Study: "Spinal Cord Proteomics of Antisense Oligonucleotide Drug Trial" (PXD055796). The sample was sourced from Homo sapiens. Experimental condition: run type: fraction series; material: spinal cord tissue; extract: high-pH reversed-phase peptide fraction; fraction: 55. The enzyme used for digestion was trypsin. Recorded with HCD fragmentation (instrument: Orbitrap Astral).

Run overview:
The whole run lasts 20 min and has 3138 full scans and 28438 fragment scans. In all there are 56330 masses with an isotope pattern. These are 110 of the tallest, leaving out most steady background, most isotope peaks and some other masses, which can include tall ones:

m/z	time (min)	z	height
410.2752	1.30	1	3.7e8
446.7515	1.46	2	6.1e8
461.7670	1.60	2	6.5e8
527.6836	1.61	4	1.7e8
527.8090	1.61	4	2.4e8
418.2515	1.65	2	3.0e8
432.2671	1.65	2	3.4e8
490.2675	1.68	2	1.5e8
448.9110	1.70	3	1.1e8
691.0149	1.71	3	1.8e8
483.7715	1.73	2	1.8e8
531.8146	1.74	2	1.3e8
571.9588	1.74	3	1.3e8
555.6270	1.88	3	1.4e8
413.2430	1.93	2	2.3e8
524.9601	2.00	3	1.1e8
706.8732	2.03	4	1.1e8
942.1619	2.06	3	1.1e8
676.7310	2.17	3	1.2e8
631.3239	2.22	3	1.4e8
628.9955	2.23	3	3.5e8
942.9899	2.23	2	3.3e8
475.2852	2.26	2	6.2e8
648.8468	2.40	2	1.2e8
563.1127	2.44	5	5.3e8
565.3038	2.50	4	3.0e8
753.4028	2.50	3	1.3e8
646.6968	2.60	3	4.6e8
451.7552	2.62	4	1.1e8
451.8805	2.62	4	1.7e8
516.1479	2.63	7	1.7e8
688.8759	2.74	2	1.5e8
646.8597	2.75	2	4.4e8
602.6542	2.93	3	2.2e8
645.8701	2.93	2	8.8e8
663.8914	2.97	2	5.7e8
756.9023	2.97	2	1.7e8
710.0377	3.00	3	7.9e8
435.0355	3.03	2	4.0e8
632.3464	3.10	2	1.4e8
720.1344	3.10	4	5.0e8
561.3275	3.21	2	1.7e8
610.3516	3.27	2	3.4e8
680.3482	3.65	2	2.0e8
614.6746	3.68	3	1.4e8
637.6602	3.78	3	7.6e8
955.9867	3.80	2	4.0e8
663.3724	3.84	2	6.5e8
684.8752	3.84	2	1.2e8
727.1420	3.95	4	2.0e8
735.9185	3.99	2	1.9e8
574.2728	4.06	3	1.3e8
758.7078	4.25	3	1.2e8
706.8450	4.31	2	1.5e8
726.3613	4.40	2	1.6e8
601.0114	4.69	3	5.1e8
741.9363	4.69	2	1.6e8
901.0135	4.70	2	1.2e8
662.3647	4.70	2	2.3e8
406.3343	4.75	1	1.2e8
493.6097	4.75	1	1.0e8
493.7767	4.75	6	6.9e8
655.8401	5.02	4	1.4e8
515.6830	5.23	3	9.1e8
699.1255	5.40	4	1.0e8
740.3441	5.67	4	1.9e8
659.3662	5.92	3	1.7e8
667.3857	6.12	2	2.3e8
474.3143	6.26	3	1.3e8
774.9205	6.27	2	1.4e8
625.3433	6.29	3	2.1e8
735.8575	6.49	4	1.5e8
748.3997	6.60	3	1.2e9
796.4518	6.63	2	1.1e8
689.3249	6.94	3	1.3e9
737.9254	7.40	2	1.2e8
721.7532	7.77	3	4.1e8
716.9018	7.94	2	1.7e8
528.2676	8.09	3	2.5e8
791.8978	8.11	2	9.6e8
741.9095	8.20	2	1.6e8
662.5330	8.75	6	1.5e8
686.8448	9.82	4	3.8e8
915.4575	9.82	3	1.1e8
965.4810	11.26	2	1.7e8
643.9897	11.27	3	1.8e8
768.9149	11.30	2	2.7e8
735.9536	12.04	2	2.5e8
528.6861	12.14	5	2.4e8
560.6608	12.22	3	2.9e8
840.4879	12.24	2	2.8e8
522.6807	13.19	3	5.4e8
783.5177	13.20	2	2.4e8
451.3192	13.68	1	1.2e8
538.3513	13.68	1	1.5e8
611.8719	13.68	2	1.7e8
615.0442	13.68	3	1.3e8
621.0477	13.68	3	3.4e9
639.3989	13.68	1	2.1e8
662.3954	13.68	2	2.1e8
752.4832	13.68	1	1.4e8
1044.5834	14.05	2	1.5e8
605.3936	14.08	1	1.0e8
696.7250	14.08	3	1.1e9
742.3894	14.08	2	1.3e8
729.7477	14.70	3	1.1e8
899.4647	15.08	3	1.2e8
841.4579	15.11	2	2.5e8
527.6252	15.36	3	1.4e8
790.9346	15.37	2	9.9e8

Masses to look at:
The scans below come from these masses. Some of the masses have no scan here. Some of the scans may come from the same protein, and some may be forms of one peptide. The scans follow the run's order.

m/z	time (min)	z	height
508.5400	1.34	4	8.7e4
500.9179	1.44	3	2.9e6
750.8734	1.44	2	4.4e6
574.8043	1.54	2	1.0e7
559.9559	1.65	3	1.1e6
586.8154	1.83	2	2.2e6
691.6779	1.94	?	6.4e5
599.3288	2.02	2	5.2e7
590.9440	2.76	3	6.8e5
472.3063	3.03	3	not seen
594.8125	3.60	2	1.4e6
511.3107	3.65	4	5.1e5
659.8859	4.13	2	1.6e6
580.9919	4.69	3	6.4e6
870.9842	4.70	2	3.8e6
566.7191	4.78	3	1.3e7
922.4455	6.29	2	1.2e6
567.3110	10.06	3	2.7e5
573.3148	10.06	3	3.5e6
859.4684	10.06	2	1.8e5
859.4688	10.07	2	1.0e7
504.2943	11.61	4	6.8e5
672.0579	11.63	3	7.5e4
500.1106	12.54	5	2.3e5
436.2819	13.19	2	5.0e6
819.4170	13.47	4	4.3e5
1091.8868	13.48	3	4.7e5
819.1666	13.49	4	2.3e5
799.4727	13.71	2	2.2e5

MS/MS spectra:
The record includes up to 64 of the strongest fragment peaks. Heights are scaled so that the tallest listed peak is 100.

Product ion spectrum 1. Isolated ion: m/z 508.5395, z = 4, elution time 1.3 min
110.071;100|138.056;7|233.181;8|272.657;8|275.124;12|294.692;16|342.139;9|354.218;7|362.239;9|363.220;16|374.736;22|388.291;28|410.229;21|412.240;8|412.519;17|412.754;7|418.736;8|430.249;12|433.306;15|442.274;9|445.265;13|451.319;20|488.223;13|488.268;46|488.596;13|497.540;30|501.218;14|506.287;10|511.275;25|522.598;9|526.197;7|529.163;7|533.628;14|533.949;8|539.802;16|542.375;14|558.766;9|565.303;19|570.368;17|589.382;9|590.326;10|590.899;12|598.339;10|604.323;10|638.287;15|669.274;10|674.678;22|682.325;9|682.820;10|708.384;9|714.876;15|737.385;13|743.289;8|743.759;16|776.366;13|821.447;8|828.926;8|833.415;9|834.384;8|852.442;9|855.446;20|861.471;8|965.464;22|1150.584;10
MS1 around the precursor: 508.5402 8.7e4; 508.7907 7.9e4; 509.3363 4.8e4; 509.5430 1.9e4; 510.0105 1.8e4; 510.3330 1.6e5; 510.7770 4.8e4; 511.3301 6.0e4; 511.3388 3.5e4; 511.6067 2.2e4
Best match: K[+304.2071]HHEEEIVHHK[+304.2071] (0.85); [+304.2071]-KHHEEEIVHHK[+304.2071] (0.05)
Positional isomers that this scan does not fully resolve.
Labelled peaks for the leading candidate: 451.319 y1, 294.692 y2²⁺, 363.220 y3²⁺, 412.754 y4²⁺, 598.339 y7²⁺, 570.368 b2, 354.218 b3²⁺, 418.736 b4²⁺, 604.323 b7²⁺, 433.306 y1-H2O, 410.229 b4-NH3²⁺, 542.375 a2, 501.218 int. EEEI, 110.071 imm. H

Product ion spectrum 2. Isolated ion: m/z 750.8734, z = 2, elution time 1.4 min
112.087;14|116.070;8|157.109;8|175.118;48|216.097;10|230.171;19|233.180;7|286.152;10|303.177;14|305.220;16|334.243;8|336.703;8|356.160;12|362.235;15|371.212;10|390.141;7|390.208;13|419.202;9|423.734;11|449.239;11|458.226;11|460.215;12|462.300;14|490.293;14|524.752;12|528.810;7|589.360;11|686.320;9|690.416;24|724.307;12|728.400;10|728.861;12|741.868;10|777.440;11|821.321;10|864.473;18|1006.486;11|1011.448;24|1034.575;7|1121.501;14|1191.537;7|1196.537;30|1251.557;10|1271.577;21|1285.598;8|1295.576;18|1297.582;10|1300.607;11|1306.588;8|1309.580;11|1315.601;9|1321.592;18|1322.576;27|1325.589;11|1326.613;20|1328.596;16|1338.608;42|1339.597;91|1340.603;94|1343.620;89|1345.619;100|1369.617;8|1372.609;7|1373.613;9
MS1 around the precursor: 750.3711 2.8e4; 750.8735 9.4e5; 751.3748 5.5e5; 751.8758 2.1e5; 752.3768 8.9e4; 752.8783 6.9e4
Best match: [+304.2071]-GQVTSSC[+57.0215]SSQR (0.99)
Labelled peaks: 175.118 y1, 303.177 y2, 390.208 y3, 724.307 y6, 1011.448 y9, 362.235 b1, 490.293 b2, 589.360 b3, 777.440 b5, 864.473 b6, 1326.613 b10, 157.109 y1-H2O, 286.152 y2-NH3, 460.215 y4-NH3, 1121.501 y10-H2O, 1006.486 b7-H2O, 334.243 a1, 462.300 a2, 741.868 precursor-H2O²⁺, 112.087 imm. R-NH3

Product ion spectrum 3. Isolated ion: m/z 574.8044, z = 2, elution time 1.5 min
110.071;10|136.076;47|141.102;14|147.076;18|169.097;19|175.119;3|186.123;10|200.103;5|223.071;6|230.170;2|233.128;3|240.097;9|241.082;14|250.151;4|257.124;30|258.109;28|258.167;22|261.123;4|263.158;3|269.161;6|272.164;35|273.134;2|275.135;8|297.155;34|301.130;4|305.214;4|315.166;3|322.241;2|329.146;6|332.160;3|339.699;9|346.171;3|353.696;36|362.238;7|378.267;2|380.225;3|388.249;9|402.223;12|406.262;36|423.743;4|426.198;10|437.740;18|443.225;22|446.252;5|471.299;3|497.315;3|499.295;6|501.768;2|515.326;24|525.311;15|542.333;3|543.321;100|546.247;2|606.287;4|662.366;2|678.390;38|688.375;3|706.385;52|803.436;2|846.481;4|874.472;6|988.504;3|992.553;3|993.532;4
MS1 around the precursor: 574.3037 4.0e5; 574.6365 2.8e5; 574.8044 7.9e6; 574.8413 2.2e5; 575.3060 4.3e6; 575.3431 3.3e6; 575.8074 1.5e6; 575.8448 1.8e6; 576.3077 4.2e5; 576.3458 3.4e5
Best match: [+304.2071]-THYPAQQ (0.99)
Labelled peaks: 147.076 y1, 275.135 y2, 346.171 y3, 443.225 y4, 606.287 y5, 406.262 b1, 543.321 b2, 706.385 b3, 803.436 b4, 402.223 b4²⁺, 874.472 b5, 437.740 b5²⁺, 501.768 b6²⁺, 257.124 y2-H2O, 258.109 y2-NH3, 329.146 y3-NH3, 426.198 y4-NH3, 525.311 b2-H2O, 688.375 b3-H2O, 378.267 a1, 515.326 a2, 678.390 a3, 846.481 a5, 141.102 int. PA-CO, 169.097 int. PA, 200.103 int. AQ, 233.128 int. YP-CO, 261.123 int. YP, 273.134 int. HY-CO, 297.155 int. PAQ, 301.130 int. HY, 332.160 int. YPA, 110.071 imm. H, 136.076 imm. Y, 305.214 whole tag

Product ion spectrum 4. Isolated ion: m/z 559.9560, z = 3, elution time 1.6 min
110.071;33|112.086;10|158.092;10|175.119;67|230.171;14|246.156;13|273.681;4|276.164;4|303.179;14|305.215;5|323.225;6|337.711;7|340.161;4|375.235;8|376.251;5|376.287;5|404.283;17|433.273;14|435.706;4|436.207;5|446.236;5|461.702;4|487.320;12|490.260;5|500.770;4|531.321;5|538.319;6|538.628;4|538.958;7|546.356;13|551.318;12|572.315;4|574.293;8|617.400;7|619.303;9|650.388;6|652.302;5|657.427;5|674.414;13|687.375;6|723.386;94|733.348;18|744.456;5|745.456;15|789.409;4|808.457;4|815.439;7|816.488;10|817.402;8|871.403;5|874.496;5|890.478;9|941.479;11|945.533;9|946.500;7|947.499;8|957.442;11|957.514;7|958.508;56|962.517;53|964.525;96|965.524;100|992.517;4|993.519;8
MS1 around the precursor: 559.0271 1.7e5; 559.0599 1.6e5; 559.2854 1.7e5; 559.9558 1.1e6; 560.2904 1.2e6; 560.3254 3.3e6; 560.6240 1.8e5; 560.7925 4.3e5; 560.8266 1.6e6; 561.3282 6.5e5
Best match: [+304.2071]-VM[+15.9949]VASHNEDTVR (0.99)
Labelled peaks: 175.119 y1, 375.235 y3, 490.260 y4, 619.303 y5, 733.348 y6, 435.706 y7²⁺, 957.442 y8, 404.283 b1, 551.318 b2, 650.388 b3, 808.457 b5, 158.092 y1-NH3, 487.320 b2-CH4SO, 657.427 b4-CH4SO, 744.456 b5-CH4SO, 376.287 a1, 538.628 precursor-CH4SO³⁺, 110.071 imm. H, 112.086 imm. R-NH3, 305.215 whole tag, 538.958 precursor-CH4SO³⁺ 13C

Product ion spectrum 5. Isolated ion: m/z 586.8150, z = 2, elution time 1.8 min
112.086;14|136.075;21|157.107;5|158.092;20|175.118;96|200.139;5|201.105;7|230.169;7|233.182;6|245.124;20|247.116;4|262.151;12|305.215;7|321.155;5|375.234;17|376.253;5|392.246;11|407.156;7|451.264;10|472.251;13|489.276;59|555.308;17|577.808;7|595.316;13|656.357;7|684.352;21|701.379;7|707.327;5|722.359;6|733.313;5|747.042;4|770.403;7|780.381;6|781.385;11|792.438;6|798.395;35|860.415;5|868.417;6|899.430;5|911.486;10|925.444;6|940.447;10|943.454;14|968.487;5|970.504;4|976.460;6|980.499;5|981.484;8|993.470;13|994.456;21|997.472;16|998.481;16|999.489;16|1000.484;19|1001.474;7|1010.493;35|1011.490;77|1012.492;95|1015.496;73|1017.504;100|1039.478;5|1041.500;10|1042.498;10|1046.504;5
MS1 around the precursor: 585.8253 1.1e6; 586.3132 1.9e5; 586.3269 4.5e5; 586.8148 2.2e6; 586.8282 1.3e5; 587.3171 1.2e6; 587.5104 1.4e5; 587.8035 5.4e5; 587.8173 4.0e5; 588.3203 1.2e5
Best match: [+304.2071]-SYENLSR (0.99)
Labelled peaks: 175.118 y1, 262.151 y2, 375.234 y3, 489.276 y4, 781.385 y6, 392.246 b1, 555.308 b2, 684.352 b3, 798.395 b4, 911.486 b5, 157.107 y1-H2O, 158.092 y1-NH3, 245.124 y2-NH3, 472.251 y4-NH3, 780.381 b4-H2O, 980.499 b6-H2O, 981.484 b6-NH3, 656.357 a3, 770.403 a4, 577.808 precursor-H2O²⁺, 407.156 int. YEN, 112.086 imm. R-NH3, 136.075 imm. Y, 305.215 whole tag

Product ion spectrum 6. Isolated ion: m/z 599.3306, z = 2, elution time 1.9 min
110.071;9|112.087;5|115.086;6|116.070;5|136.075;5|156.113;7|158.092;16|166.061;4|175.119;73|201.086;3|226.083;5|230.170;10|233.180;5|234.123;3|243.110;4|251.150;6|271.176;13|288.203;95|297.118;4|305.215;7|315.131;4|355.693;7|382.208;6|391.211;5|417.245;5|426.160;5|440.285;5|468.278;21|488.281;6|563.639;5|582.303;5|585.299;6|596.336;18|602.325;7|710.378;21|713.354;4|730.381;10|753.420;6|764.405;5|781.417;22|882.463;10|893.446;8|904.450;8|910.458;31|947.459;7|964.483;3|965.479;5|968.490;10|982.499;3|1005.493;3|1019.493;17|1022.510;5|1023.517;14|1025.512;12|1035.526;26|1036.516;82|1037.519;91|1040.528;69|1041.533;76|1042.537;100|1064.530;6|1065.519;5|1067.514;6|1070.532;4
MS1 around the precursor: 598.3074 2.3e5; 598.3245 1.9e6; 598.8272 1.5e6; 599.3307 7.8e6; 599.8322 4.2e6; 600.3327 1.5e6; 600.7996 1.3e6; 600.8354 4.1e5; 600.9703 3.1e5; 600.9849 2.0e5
Best match: [+304.2071]-YQNAELR (0.99)
Labelled peaks: 175.119 y1, 288.203 y2, 417.245 y3, 488.281 y4, 602.325 y5, 730.381 y6, 468.278 b1, 596.336 b2, 710.378 b3, 781.417 b4, 910.458 b5, 158.092 y1-NH3, 271.176 y2-NH3, 585.299 y5-NH3, 713.354 y6-NH3, 440.285 a1, 753.420 a4, 882.463 a5, 297.118 int. NAE-H2O, 315.131 int. NAE, 112.087 imm. R-NH3, 136.075 imm. Y, 305.215 whole tag

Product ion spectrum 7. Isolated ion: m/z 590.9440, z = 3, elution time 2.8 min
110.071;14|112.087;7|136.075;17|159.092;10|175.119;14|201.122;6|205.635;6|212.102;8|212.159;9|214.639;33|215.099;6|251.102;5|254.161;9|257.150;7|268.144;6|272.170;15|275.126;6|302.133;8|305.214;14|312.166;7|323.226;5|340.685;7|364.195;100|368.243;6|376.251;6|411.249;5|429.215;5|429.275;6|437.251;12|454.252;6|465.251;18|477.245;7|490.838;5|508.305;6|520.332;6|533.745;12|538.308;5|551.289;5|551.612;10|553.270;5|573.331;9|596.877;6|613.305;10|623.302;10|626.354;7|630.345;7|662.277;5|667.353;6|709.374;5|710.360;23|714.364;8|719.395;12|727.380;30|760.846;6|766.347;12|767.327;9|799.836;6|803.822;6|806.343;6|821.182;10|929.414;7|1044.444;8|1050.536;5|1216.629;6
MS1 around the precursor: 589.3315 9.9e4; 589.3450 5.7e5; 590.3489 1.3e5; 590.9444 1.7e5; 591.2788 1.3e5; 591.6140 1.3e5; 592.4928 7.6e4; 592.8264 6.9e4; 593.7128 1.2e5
Best match: [+304.2071]-C[+57.0215]WDYDPSDRPR (0.99)
Labelled peaks: 175.119 y1, 272.170 y2, 214.639 y3²⁺, 727.380 y6, 364.195 y6²⁺, 465.251 b1, 766.347 b3, 929.414 b4, 1044.444 b5, 254.161 y2-H2O, 411.249 y3-NH3, 613.305 y5-NH3, 709.374 y6-H2O, 710.360 y6-NH3, 437.251 a1, 553.270 int. PSDRP, 112.087 imm. R-NH3, 136.075 imm. Y, 159.092 imm. W, 305.214 whole tag

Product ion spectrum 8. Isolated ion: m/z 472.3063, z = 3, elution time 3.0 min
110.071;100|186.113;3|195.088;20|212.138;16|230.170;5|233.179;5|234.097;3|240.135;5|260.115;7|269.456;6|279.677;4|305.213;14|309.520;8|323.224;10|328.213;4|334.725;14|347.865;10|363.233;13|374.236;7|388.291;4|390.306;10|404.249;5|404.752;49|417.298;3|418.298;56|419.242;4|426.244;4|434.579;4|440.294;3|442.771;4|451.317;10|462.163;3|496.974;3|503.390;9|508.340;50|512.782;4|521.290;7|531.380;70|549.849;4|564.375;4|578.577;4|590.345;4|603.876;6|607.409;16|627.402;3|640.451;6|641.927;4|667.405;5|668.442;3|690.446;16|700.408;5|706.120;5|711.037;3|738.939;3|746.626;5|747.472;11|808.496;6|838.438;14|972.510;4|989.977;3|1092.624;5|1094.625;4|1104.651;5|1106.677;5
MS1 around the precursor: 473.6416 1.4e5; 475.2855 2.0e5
Best match: [+304.2071]-LIHGT[-18.0106]VGK[+304.2071] (0.90)
Labelled peaks: 451.317 y1, 508.340 y2, 607.409 y3, 690.446 y4, 747.472 y5, 374.236 y5²⁺, 442.771 y6²⁺, 418.298 b1, 531.380 b2, 668.442 b3, 334.725 b3²⁺, 363.233 b4²⁺, 808.496 b5, 404.752 b5²⁺, 390.306 a1, 503.390 a2, 640.451 a3, 195.088 int. HG, 240.135 int. GT[-18.0106]V, 110.071 imm. H, 305.213 whole tag

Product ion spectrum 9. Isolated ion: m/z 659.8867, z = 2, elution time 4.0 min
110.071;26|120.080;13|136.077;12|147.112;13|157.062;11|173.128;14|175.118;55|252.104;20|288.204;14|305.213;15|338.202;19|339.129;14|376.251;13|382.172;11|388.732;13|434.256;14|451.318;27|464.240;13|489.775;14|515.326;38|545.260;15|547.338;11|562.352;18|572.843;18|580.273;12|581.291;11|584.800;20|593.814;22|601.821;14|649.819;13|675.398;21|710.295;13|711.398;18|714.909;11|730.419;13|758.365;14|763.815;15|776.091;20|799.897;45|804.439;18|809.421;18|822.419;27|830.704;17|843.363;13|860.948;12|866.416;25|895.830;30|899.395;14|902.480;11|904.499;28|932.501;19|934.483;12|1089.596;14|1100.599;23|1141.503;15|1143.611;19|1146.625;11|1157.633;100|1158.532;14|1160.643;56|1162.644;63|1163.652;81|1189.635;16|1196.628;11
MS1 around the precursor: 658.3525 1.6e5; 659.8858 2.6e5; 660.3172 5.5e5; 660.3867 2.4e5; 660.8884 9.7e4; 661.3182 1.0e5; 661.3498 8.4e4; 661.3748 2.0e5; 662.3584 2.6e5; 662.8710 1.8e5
Best match: [+304.2071]-EQIENLLR (0.65)
Labelled peaks: 175.118 y1, 288.204 y2, 515.326 y4, 434.256 b1, 675.398 b3, 804.439 b4, 305.213 whole tag

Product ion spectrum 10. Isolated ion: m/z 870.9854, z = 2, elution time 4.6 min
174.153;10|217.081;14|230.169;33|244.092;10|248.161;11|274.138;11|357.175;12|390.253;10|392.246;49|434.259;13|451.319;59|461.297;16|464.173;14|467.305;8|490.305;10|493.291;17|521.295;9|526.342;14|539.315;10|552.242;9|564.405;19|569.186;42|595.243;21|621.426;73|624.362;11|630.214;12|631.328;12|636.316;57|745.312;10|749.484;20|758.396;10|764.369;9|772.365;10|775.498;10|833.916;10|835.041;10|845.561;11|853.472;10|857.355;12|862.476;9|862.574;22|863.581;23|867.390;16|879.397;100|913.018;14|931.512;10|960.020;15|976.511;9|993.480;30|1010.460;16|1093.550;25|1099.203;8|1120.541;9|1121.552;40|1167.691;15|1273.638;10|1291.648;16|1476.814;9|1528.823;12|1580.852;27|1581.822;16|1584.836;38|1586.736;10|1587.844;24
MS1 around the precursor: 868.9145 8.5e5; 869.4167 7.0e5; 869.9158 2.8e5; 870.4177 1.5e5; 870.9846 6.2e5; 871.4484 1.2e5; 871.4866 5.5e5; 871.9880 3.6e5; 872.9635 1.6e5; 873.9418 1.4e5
Best match: [+304.2071]-SEDQDLQGLK[+304.2071] (0.99)
Labelled peaks: 451.319 y1, 564.405 y2, 621.426 y3, 749.484 y4, 862.574 y5, 392.246 b1, 521.295 b2, 636.316 b3, 764.369 b4, 879.397 b5, 1120.541 b7, 1273.638 b9-NH3, 493.291 a2, 862.476 precursor-NH3²⁺, 357.175 int. QDL, 863.581 y5 13C

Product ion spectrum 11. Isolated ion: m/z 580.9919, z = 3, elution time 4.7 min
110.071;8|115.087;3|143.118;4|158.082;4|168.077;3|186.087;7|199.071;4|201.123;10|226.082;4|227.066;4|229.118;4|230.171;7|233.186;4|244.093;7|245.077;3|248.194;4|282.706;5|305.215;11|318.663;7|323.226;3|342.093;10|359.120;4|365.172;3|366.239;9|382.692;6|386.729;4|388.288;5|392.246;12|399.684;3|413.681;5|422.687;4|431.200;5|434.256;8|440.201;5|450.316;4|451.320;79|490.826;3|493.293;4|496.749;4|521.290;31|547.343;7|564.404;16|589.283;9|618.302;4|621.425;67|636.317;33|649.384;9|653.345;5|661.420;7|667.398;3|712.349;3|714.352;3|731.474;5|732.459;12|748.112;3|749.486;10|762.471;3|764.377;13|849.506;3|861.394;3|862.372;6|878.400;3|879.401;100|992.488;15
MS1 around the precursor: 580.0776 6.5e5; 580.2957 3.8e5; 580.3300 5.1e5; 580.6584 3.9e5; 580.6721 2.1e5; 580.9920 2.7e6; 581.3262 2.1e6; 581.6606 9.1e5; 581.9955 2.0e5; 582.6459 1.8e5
The same neutral mass as scan 10, at another charge and at about the same time. Recurring here: scan 10's b2, b3, b4, b5, y1, y2, y3 and y4.
Best match: [+304.2071]-SEDQDLQGLK[+304.2071] (0.99)
Labelled peaks: 451.320 y1, 564.404 y2, 282.706 y2²⁺, 621.425 y3, 749.486 y4, 392.246 b1, 521.290 b2, 636.317 b3, 764.377 b4, 879.401 b5, 992.488 b6, 731.474 y4-H2O, 732.459 y4-NH3, 618.302 b3-H2O, 861.394 b5-H2O, 862.372 b5-NH3, 493.293 a2, 186.087 int. QG, 201.123 int. DL-CO, 227.066 int. ED-H2O, 229.118 int. DL, 244.093 int. DQ, 245.077 int. ED, 359.120 int. DQD, 305.215 whole tag

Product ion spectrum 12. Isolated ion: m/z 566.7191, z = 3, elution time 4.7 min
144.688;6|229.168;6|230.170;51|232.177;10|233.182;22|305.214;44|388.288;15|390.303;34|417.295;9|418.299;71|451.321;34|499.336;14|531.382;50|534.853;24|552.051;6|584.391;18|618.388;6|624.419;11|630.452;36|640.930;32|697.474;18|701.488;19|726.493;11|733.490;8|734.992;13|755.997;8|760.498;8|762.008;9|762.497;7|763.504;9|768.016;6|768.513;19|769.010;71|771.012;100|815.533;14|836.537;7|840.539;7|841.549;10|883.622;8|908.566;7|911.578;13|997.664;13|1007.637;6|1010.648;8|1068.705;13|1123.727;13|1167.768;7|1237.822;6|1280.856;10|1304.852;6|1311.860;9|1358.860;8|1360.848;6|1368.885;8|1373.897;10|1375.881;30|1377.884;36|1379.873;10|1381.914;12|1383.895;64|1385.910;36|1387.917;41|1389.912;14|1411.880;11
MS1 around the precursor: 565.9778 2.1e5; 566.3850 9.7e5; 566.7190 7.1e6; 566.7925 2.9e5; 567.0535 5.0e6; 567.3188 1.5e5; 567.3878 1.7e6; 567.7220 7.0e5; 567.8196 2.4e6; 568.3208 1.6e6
Best match: [+304.2071]-ILVANK[+304.2071]K[+304.2071] (0.99)
Labelled peaks: 451.321 y1, 883.622 y2, 997.664 y3, 499.336 y3²⁺, 1068.705 y4, 534.853 y4²⁺, 1167.768 y5, 584.391 y5²⁺, 1280.856 y6, 640.930 y6²⁺, 418.299 b1, 531.382 b2, 630.452 b3, 701.488 b4, 815.533 b5, 624.419 b6²⁺, 390.303 a1, 618.388 int. ANK[+304.2071], 305.214 whole tag

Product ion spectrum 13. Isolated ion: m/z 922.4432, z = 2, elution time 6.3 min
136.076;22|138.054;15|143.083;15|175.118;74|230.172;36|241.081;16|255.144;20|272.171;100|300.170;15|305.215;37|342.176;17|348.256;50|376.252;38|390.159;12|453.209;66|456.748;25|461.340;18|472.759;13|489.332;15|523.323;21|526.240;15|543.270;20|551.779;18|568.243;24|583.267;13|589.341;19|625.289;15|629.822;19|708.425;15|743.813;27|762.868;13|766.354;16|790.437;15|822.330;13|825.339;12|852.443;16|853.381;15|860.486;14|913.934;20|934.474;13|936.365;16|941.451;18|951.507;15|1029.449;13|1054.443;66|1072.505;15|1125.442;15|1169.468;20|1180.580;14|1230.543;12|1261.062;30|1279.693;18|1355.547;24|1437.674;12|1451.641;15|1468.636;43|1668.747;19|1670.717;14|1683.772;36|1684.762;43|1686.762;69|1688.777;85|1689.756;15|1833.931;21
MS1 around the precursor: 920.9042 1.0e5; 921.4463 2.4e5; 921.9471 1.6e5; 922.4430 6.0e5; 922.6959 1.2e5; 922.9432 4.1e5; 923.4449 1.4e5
Best match: [+304.2071]-ALWDTAGQEDYDR (0.99)
Labelled peaks: 175.118 y1, 453.209 y3, 568.243 y4, 825.339 y6, 1054.443 y9, 1169.468 y10, 1355.547 y11, 1468.636 y12, 376.252 b1, 489.332 b2, 790.437 b4, 936.365 y8-NH3, 348.256 a1, 461.340 a2, 913.934 precursor-NH3²⁺, 136.076 imm. Y, 305.215 whole tag

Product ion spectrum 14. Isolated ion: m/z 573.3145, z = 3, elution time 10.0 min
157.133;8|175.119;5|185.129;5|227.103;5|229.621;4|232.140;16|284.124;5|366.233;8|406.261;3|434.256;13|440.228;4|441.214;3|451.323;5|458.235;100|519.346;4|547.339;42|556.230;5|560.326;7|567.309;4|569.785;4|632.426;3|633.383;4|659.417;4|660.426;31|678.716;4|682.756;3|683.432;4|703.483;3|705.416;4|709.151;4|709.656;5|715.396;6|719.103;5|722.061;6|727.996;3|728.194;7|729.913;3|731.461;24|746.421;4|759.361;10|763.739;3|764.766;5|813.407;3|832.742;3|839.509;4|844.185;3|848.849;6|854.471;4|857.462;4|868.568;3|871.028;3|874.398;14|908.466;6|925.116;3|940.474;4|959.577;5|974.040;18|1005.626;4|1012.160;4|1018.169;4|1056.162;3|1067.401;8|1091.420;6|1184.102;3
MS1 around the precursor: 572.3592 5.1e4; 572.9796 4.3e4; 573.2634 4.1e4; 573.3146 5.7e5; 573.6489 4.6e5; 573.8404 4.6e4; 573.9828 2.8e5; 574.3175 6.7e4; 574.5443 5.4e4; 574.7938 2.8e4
Best match: [+304.2071]-ELLALDSVDPEGR (0.99)
Labelled peaks: 175.119 y1, 232.140 y2, 458.235 y4, 229.621 y4²⁺, 759.361 y7, 434.256 b1, 547.339 b2, 660.426 b3, 731.461 b4, 959.577 b6, 440.228 y4-H2O, 556.230 y5-NH3, 406.261 a1, 519.346 a2, 632.426 a3, 567.309 precursor-H2O³⁺, 157.133 int. LA-CO, 185.129 int. LA, 227.103 int. PE, 284.124 int. PEG

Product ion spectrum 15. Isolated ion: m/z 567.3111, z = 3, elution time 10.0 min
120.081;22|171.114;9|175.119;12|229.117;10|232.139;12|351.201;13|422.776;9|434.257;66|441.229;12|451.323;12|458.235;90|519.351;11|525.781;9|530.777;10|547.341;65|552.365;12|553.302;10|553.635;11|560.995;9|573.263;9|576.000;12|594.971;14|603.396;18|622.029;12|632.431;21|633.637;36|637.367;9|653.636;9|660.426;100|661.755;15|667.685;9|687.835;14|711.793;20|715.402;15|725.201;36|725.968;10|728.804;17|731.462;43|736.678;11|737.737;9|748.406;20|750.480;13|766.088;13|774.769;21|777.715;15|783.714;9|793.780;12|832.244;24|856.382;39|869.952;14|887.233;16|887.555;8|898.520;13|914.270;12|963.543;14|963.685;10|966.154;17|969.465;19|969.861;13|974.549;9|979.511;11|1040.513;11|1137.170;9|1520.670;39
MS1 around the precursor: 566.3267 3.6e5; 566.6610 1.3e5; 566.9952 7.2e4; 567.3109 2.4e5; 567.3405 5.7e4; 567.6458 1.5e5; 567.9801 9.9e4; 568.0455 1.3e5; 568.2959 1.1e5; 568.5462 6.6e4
Best match: [+304.2071]-ELLALDS[-18.0106]VDPEGR (0.45); [+304.2071]-ELLALD[-18.0106]SVDPEGR (0.40)
Positional isomers that this scan does not fully resolve.
Labelled peaks for the leading candidate: 175.119 y1, 232.139 y2, 458.235 y4, 573.263 y5, 856.382 y8, 969.465 y9, 434.257 b1, 547.341 b2, 660.426 b3, 731.462 b4, 519.351 a2, 632.431 a3, 229.117 int. LD

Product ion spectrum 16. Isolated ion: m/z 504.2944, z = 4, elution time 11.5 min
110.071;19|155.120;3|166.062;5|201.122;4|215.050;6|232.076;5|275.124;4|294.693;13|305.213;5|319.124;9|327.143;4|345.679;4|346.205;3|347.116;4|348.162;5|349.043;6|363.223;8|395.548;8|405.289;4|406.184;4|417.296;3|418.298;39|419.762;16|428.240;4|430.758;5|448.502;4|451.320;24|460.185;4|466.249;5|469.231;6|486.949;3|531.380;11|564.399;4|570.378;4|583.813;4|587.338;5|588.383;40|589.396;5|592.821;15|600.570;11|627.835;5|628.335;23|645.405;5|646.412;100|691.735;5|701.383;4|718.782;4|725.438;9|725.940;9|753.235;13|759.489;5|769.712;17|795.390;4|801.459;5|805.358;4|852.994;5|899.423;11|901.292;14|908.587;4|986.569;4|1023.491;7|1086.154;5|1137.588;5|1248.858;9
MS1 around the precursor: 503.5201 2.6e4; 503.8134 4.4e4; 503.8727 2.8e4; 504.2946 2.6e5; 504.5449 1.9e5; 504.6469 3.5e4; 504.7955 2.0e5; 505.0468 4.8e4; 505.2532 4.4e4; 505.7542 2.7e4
Best match: [+304.2071]-LLDIAC[+57.0215]WIHHK[+304.2071] (0.99)
Labelled peaks: 451.320 y1, 588.383 y2, 294.693 y2²⁺, 725.438 y3, 363.223 y3²⁺, 419.762 y4²⁺, 592.821 y6²⁺, 395.548 y6³⁺, 628.335 y7²⁺, 418.298 b1, 531.380 b2, 646.412 b3, 759.489 b4, 232.076 int. AC[+57.0215], 275.124 int. HH, 319.124 int. C[+57.0215]W-CO, 347.116 int. C[+57.0215]W, 460.185 int. DIAC[+57.0215], 110.071 imm. H, 305.213 whole tag

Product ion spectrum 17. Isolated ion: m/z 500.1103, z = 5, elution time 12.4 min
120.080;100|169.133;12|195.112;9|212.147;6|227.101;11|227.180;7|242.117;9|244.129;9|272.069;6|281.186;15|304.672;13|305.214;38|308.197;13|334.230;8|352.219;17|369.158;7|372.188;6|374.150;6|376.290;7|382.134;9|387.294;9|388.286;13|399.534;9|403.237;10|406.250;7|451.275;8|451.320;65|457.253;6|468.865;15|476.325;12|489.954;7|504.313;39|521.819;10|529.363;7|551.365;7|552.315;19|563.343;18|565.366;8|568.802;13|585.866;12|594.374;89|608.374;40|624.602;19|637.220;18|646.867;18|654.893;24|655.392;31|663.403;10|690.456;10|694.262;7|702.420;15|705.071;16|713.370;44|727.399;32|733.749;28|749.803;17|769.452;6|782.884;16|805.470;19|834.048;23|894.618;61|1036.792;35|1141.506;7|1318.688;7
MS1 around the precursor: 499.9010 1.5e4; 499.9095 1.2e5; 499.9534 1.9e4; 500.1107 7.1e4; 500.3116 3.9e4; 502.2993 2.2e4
Best match: [+304.2071]-VFGFK[+304.2071]PPIPVPEQK[+304.2071] as its M+1 isotope (0.30)
Labelled peaks: 451.320 y1, 805.470 y4, 403.237 y4²⁺, 654.893 y9²⁺, 608.374 b3, 594.374 b5²⁺, 585.866 b5-NH3²⁺, 376.290 a1, 308.197 int. PPI, 504.313 int. PPIPV, 120.080 imm. F, 305.214 whole tag, 655.392 y9²⁺ 13C

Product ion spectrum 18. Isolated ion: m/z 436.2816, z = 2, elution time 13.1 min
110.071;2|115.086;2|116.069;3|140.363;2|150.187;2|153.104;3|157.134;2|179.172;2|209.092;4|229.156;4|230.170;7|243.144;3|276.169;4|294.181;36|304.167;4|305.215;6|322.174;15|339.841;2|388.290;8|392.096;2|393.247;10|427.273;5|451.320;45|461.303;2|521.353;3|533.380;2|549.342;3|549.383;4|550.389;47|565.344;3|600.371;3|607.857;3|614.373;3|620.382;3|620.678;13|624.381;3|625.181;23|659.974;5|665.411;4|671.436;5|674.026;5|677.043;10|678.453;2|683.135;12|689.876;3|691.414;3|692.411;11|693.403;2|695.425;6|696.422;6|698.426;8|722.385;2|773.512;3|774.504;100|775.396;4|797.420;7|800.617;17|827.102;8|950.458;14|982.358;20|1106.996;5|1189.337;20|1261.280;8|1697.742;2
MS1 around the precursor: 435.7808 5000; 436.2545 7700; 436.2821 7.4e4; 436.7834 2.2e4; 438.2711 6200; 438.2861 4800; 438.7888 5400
Best match: not identified

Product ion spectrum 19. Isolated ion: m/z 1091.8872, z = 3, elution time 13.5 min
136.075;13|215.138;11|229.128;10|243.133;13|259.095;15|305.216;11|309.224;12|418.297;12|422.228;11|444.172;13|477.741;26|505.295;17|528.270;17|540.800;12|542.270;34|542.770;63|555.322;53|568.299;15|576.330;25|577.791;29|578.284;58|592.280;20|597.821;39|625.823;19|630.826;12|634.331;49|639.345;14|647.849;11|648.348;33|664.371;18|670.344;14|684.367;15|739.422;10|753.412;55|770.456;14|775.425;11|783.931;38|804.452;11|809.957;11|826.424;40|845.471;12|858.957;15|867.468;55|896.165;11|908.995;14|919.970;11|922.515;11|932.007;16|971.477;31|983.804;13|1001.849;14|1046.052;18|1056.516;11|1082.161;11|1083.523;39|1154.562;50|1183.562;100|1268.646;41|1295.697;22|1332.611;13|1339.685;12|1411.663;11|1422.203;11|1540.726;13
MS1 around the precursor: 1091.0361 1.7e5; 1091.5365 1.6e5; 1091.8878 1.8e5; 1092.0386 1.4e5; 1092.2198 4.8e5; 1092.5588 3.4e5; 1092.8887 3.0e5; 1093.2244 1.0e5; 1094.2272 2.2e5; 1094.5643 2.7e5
Best match: [+304.2071]-RLDDYLNTPLLDEIDPDSAEEPPVSR (0.90)
Labelled peaks: 555.322 y5, 684.367 y6, 971.477 y9, 1183.562 y11, 592.280 y11²⁺, 1411.663 y13, 1540.726 y14, 804.452 b4, 540.800 b6²⁺, 597.821 b7²⁺, 1295.697 b8, 648.348 b8²⁺, 753.412 b10²⁺, 809.957 b11²⁺, 867.468 b12²⁺, 932.007 b13²⁺, 1046.052 b15²⁺, 639.345 b8-H2O²⁺, 858.957 b12-NH3²⁺, 568.299 int. PLLDE, 136.075 imm. Y, 305.216 whole tag

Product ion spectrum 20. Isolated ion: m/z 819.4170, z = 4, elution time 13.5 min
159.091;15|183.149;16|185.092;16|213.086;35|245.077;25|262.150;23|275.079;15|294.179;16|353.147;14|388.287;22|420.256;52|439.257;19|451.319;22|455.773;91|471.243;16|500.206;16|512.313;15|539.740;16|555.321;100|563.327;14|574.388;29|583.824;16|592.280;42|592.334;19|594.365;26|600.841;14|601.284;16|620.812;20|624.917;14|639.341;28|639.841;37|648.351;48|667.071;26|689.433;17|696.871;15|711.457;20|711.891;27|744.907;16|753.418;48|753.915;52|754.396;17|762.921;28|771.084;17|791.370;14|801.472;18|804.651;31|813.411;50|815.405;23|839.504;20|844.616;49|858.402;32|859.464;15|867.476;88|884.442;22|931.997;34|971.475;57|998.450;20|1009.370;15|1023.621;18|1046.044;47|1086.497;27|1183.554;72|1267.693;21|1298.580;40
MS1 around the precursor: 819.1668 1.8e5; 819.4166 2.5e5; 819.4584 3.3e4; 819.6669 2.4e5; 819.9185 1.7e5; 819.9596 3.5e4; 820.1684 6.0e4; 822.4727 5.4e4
Best match: [+304.2071]-RLDDYLNTPLLDEIDPDSAEEPPVSR as its M+1 isotope (0.99)
Labelled peaks: 262.150 y2, 555.321 y5, 813.411 y7, 884.442 y8, 971.475 y9, 1086.497 y10, 1183.554 y11, 592.280 y11²⁺, 1298.580 y12, 689.433 b3, 648.351 b8²⁺, 696.871 b9²⁺, 753.418 b10²⁺, 867.476 b12²⁺, 931.997 b13²⁺, 1046.044 b15²⁺, 639.341 b8-H2O²⁺, 639.841 b8-NH3²⁺, 744.907 b10-NH3²⁺, 185.092 int. DP-CO, 213.086 int. DP, 245.077 int. DE, 294.179 int. PPV, 471.243 int. LLDE, 753.915 b10²⁺ 13C

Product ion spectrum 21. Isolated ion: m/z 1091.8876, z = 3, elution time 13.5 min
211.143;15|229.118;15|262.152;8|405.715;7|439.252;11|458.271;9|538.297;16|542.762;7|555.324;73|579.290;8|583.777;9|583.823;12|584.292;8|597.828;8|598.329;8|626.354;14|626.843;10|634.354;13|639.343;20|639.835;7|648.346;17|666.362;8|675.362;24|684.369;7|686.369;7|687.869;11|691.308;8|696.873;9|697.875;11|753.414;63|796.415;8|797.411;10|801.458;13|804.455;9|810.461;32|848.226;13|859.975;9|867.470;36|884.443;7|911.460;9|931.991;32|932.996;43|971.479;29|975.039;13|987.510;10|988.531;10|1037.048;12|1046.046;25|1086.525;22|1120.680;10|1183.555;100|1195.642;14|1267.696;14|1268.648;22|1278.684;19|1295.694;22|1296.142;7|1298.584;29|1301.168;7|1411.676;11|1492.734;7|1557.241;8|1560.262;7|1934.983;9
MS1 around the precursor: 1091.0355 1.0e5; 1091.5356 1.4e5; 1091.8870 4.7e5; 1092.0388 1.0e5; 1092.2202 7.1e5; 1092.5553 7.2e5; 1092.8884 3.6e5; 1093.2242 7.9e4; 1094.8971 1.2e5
The same precursor as scan 19 and at about the same time. Shared peaks include that scan's b12²⁺, b13²⁺, b15²⁺, y5, y6, y9, y11 and y13.
Best match: [+304.2071]-RLDDYLNTPLLDEIDPDSAEEPPVSR (0.99)
Labelled peaks: 262.152 y2, 458.271 y4, 555.324 y5, 684.369 y6, 884.443 y8, 971.479 y9, 1086.525 y10, 1183.555 y11, 1298.584 y12, 1411.676 y13, 804.455 b4, 597.828 b7²⁺, 1295.694 b8, 648.346 b8²⁺, 696.873 b9²⁺, 753.414 b10²⁺, 867.470 b12²⁺, 931.991 b13²⁺, 988.531 b14²⁺, 1046.046 b15²⁺, 538.297 y5-NH3, 666.362 y6-H2O, 583.777 y11-NH3²⁺, 1278.684 b8-NH3, 639.343 b8-H2O²⁺, 639.835 b8-NH3²⁺, 687.869 b9-H2O²⁺, 801.458 b11-NH3²⁺, 1037.048 b15-H2O²⁺, 1267.696 a8, 211.143 int. PL, 229.118 int. LD, 439.252 int. PLLD, 598.329 b7²⁺ 13C

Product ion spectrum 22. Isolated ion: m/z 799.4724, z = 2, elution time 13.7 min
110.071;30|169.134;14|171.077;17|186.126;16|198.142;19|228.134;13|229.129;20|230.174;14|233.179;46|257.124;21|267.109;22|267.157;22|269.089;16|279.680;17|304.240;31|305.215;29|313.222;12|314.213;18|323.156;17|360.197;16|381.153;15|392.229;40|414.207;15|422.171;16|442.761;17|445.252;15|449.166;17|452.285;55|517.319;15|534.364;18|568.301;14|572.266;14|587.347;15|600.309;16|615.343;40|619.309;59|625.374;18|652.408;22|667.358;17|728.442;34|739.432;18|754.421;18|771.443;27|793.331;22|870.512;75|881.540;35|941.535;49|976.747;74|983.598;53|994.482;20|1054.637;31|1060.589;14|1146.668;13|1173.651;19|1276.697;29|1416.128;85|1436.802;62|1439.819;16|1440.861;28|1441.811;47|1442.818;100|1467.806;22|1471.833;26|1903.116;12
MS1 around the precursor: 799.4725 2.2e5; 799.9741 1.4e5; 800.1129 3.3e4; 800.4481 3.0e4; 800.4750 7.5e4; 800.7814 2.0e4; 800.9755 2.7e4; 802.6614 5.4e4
Best match: [+304.2071]-FYLVGGLLAGGAR (0.99)
Labelled peaks: 360.197 y4, 771.443 y9, 870.512 y10, 983.598 y11, 1146.668 y12, 452.285 b1, 615.343 b2, 728.442 b3, 941.535 b6, 1054.637 b7, 229.129 y2-NH3, 414.207 y5-NH3, 754.421 y9-NH3, 587.347 a2, 228.134 int. GGL, 257.124 int. AGGA, 305.215 whole tag

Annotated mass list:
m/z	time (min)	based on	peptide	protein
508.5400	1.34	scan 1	K[+304.2071]HHEEEIVHHK[+304.2071] (site uncertain)	ATP5IF1
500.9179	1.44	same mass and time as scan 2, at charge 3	[+304.2071]-GQVTSSC[+57.0215]SSQR	PGM2L1
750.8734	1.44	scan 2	[+304.2071]-GQVTSSC[+57.0215]SSQR	PGM2L1
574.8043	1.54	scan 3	[+304.2071]-THYPAQQ	BAG3
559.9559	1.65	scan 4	[+304.2071]-VM[+15.9949]VASHNEDTVR	PRODH
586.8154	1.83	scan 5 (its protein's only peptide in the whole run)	[+304.2071]-SYENLSR	FBXO30 (rests on one peptide)
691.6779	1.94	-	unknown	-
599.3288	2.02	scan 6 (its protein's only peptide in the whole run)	[+304.2071]-YQNAELR	AMPD2 (rests on one peptide)
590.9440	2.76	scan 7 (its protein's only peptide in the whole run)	[+304.2071]-C[+57.0215]WDYDPSDRPR	PTK2B (rests on one peptide)
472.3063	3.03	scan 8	[+304.2071]-LIHGT[-18.0106]VGK[+304.2071]	HEPACAM
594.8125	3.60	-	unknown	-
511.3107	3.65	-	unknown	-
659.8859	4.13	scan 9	[+304.2071]-EQIENLLR (uncertain)	PGM2L1, if the peptide is right
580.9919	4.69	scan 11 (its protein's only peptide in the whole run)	[+304.2071]-SEDQDLQGLK[+304.2071]	MECP2 (rests on one peptide)
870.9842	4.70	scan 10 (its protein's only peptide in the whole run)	[+304.2071]-SEDQDLQGLK[+304.2071]	MECP2 (rests on one peptide)
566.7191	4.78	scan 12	[+304.2071]-ILVANK[+304.2071]K[+304.2071]	RHOB
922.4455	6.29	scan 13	[+304.2071]-ALWDTAGQEDYDR	RHOB (or a close relative)
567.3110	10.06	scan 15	[+304.2071]-ELLALDS[-18.0106]VDPEGR (site uncertain)	BAG3
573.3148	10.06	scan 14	[+304.2071]-ELLALDSVDPEGR	BAG3
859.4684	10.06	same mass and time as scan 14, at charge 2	[+304.2071]-ELLALDSVDPEGR	BAG3
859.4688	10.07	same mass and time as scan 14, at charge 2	[+304.2071]-ELLALDSVDPEGR	BAG3
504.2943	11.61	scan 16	[+304.2071]-LLDIAC[+57.0215]WIHHK[+304.2071]	CTSD
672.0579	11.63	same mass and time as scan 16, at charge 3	[+304.2071]-LLDIAC[+57.0215]WIHHK[+304.2071]	CTSD
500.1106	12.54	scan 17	[+304.2071]-VFGFK[+304.2071]PPIPVPEQK[+304.2071] as its M+1 isotope (only a guess)	PGM2L1, if the peptide is right
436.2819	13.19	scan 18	unknown	-
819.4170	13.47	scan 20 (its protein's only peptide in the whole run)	[+304.2071]-RLDDYLNTPLLDEIDPDSAEEPPVSR as its M+1 isotope	CLIC2 (rests on one peptide)
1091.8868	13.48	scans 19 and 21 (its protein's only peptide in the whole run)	[+304.2071]-RLDDYLNTPLLDEIDPDSAEEPPVSR	CLIC2 (rests on one peptide)
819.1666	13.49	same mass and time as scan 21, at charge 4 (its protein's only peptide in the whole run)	[+304.2071]-RLDDYLNTPLLDEIDPDSAEEPPVSR	CLIC2 (rests on one peptide)
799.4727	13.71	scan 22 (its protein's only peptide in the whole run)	[+304.2071]-FYLVGGLLAGGAR	KLHDC9 (rests on one peptide)

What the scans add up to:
- Scans 3, 14 and 15: 2 peptides of BAG family molecular chaperone regulator 3 (BAG3, O95817). These scans cover residues 231-237 and 461-473 of its 575 residues.
- Scans 12 and 13: 2 peptides of Rho-related GTP-binding protein RhoB (RHOB, P62745). These scans cover residues 56-68 and 113-119 of its 196 residues. 1 of the peptides could also come from a close relative.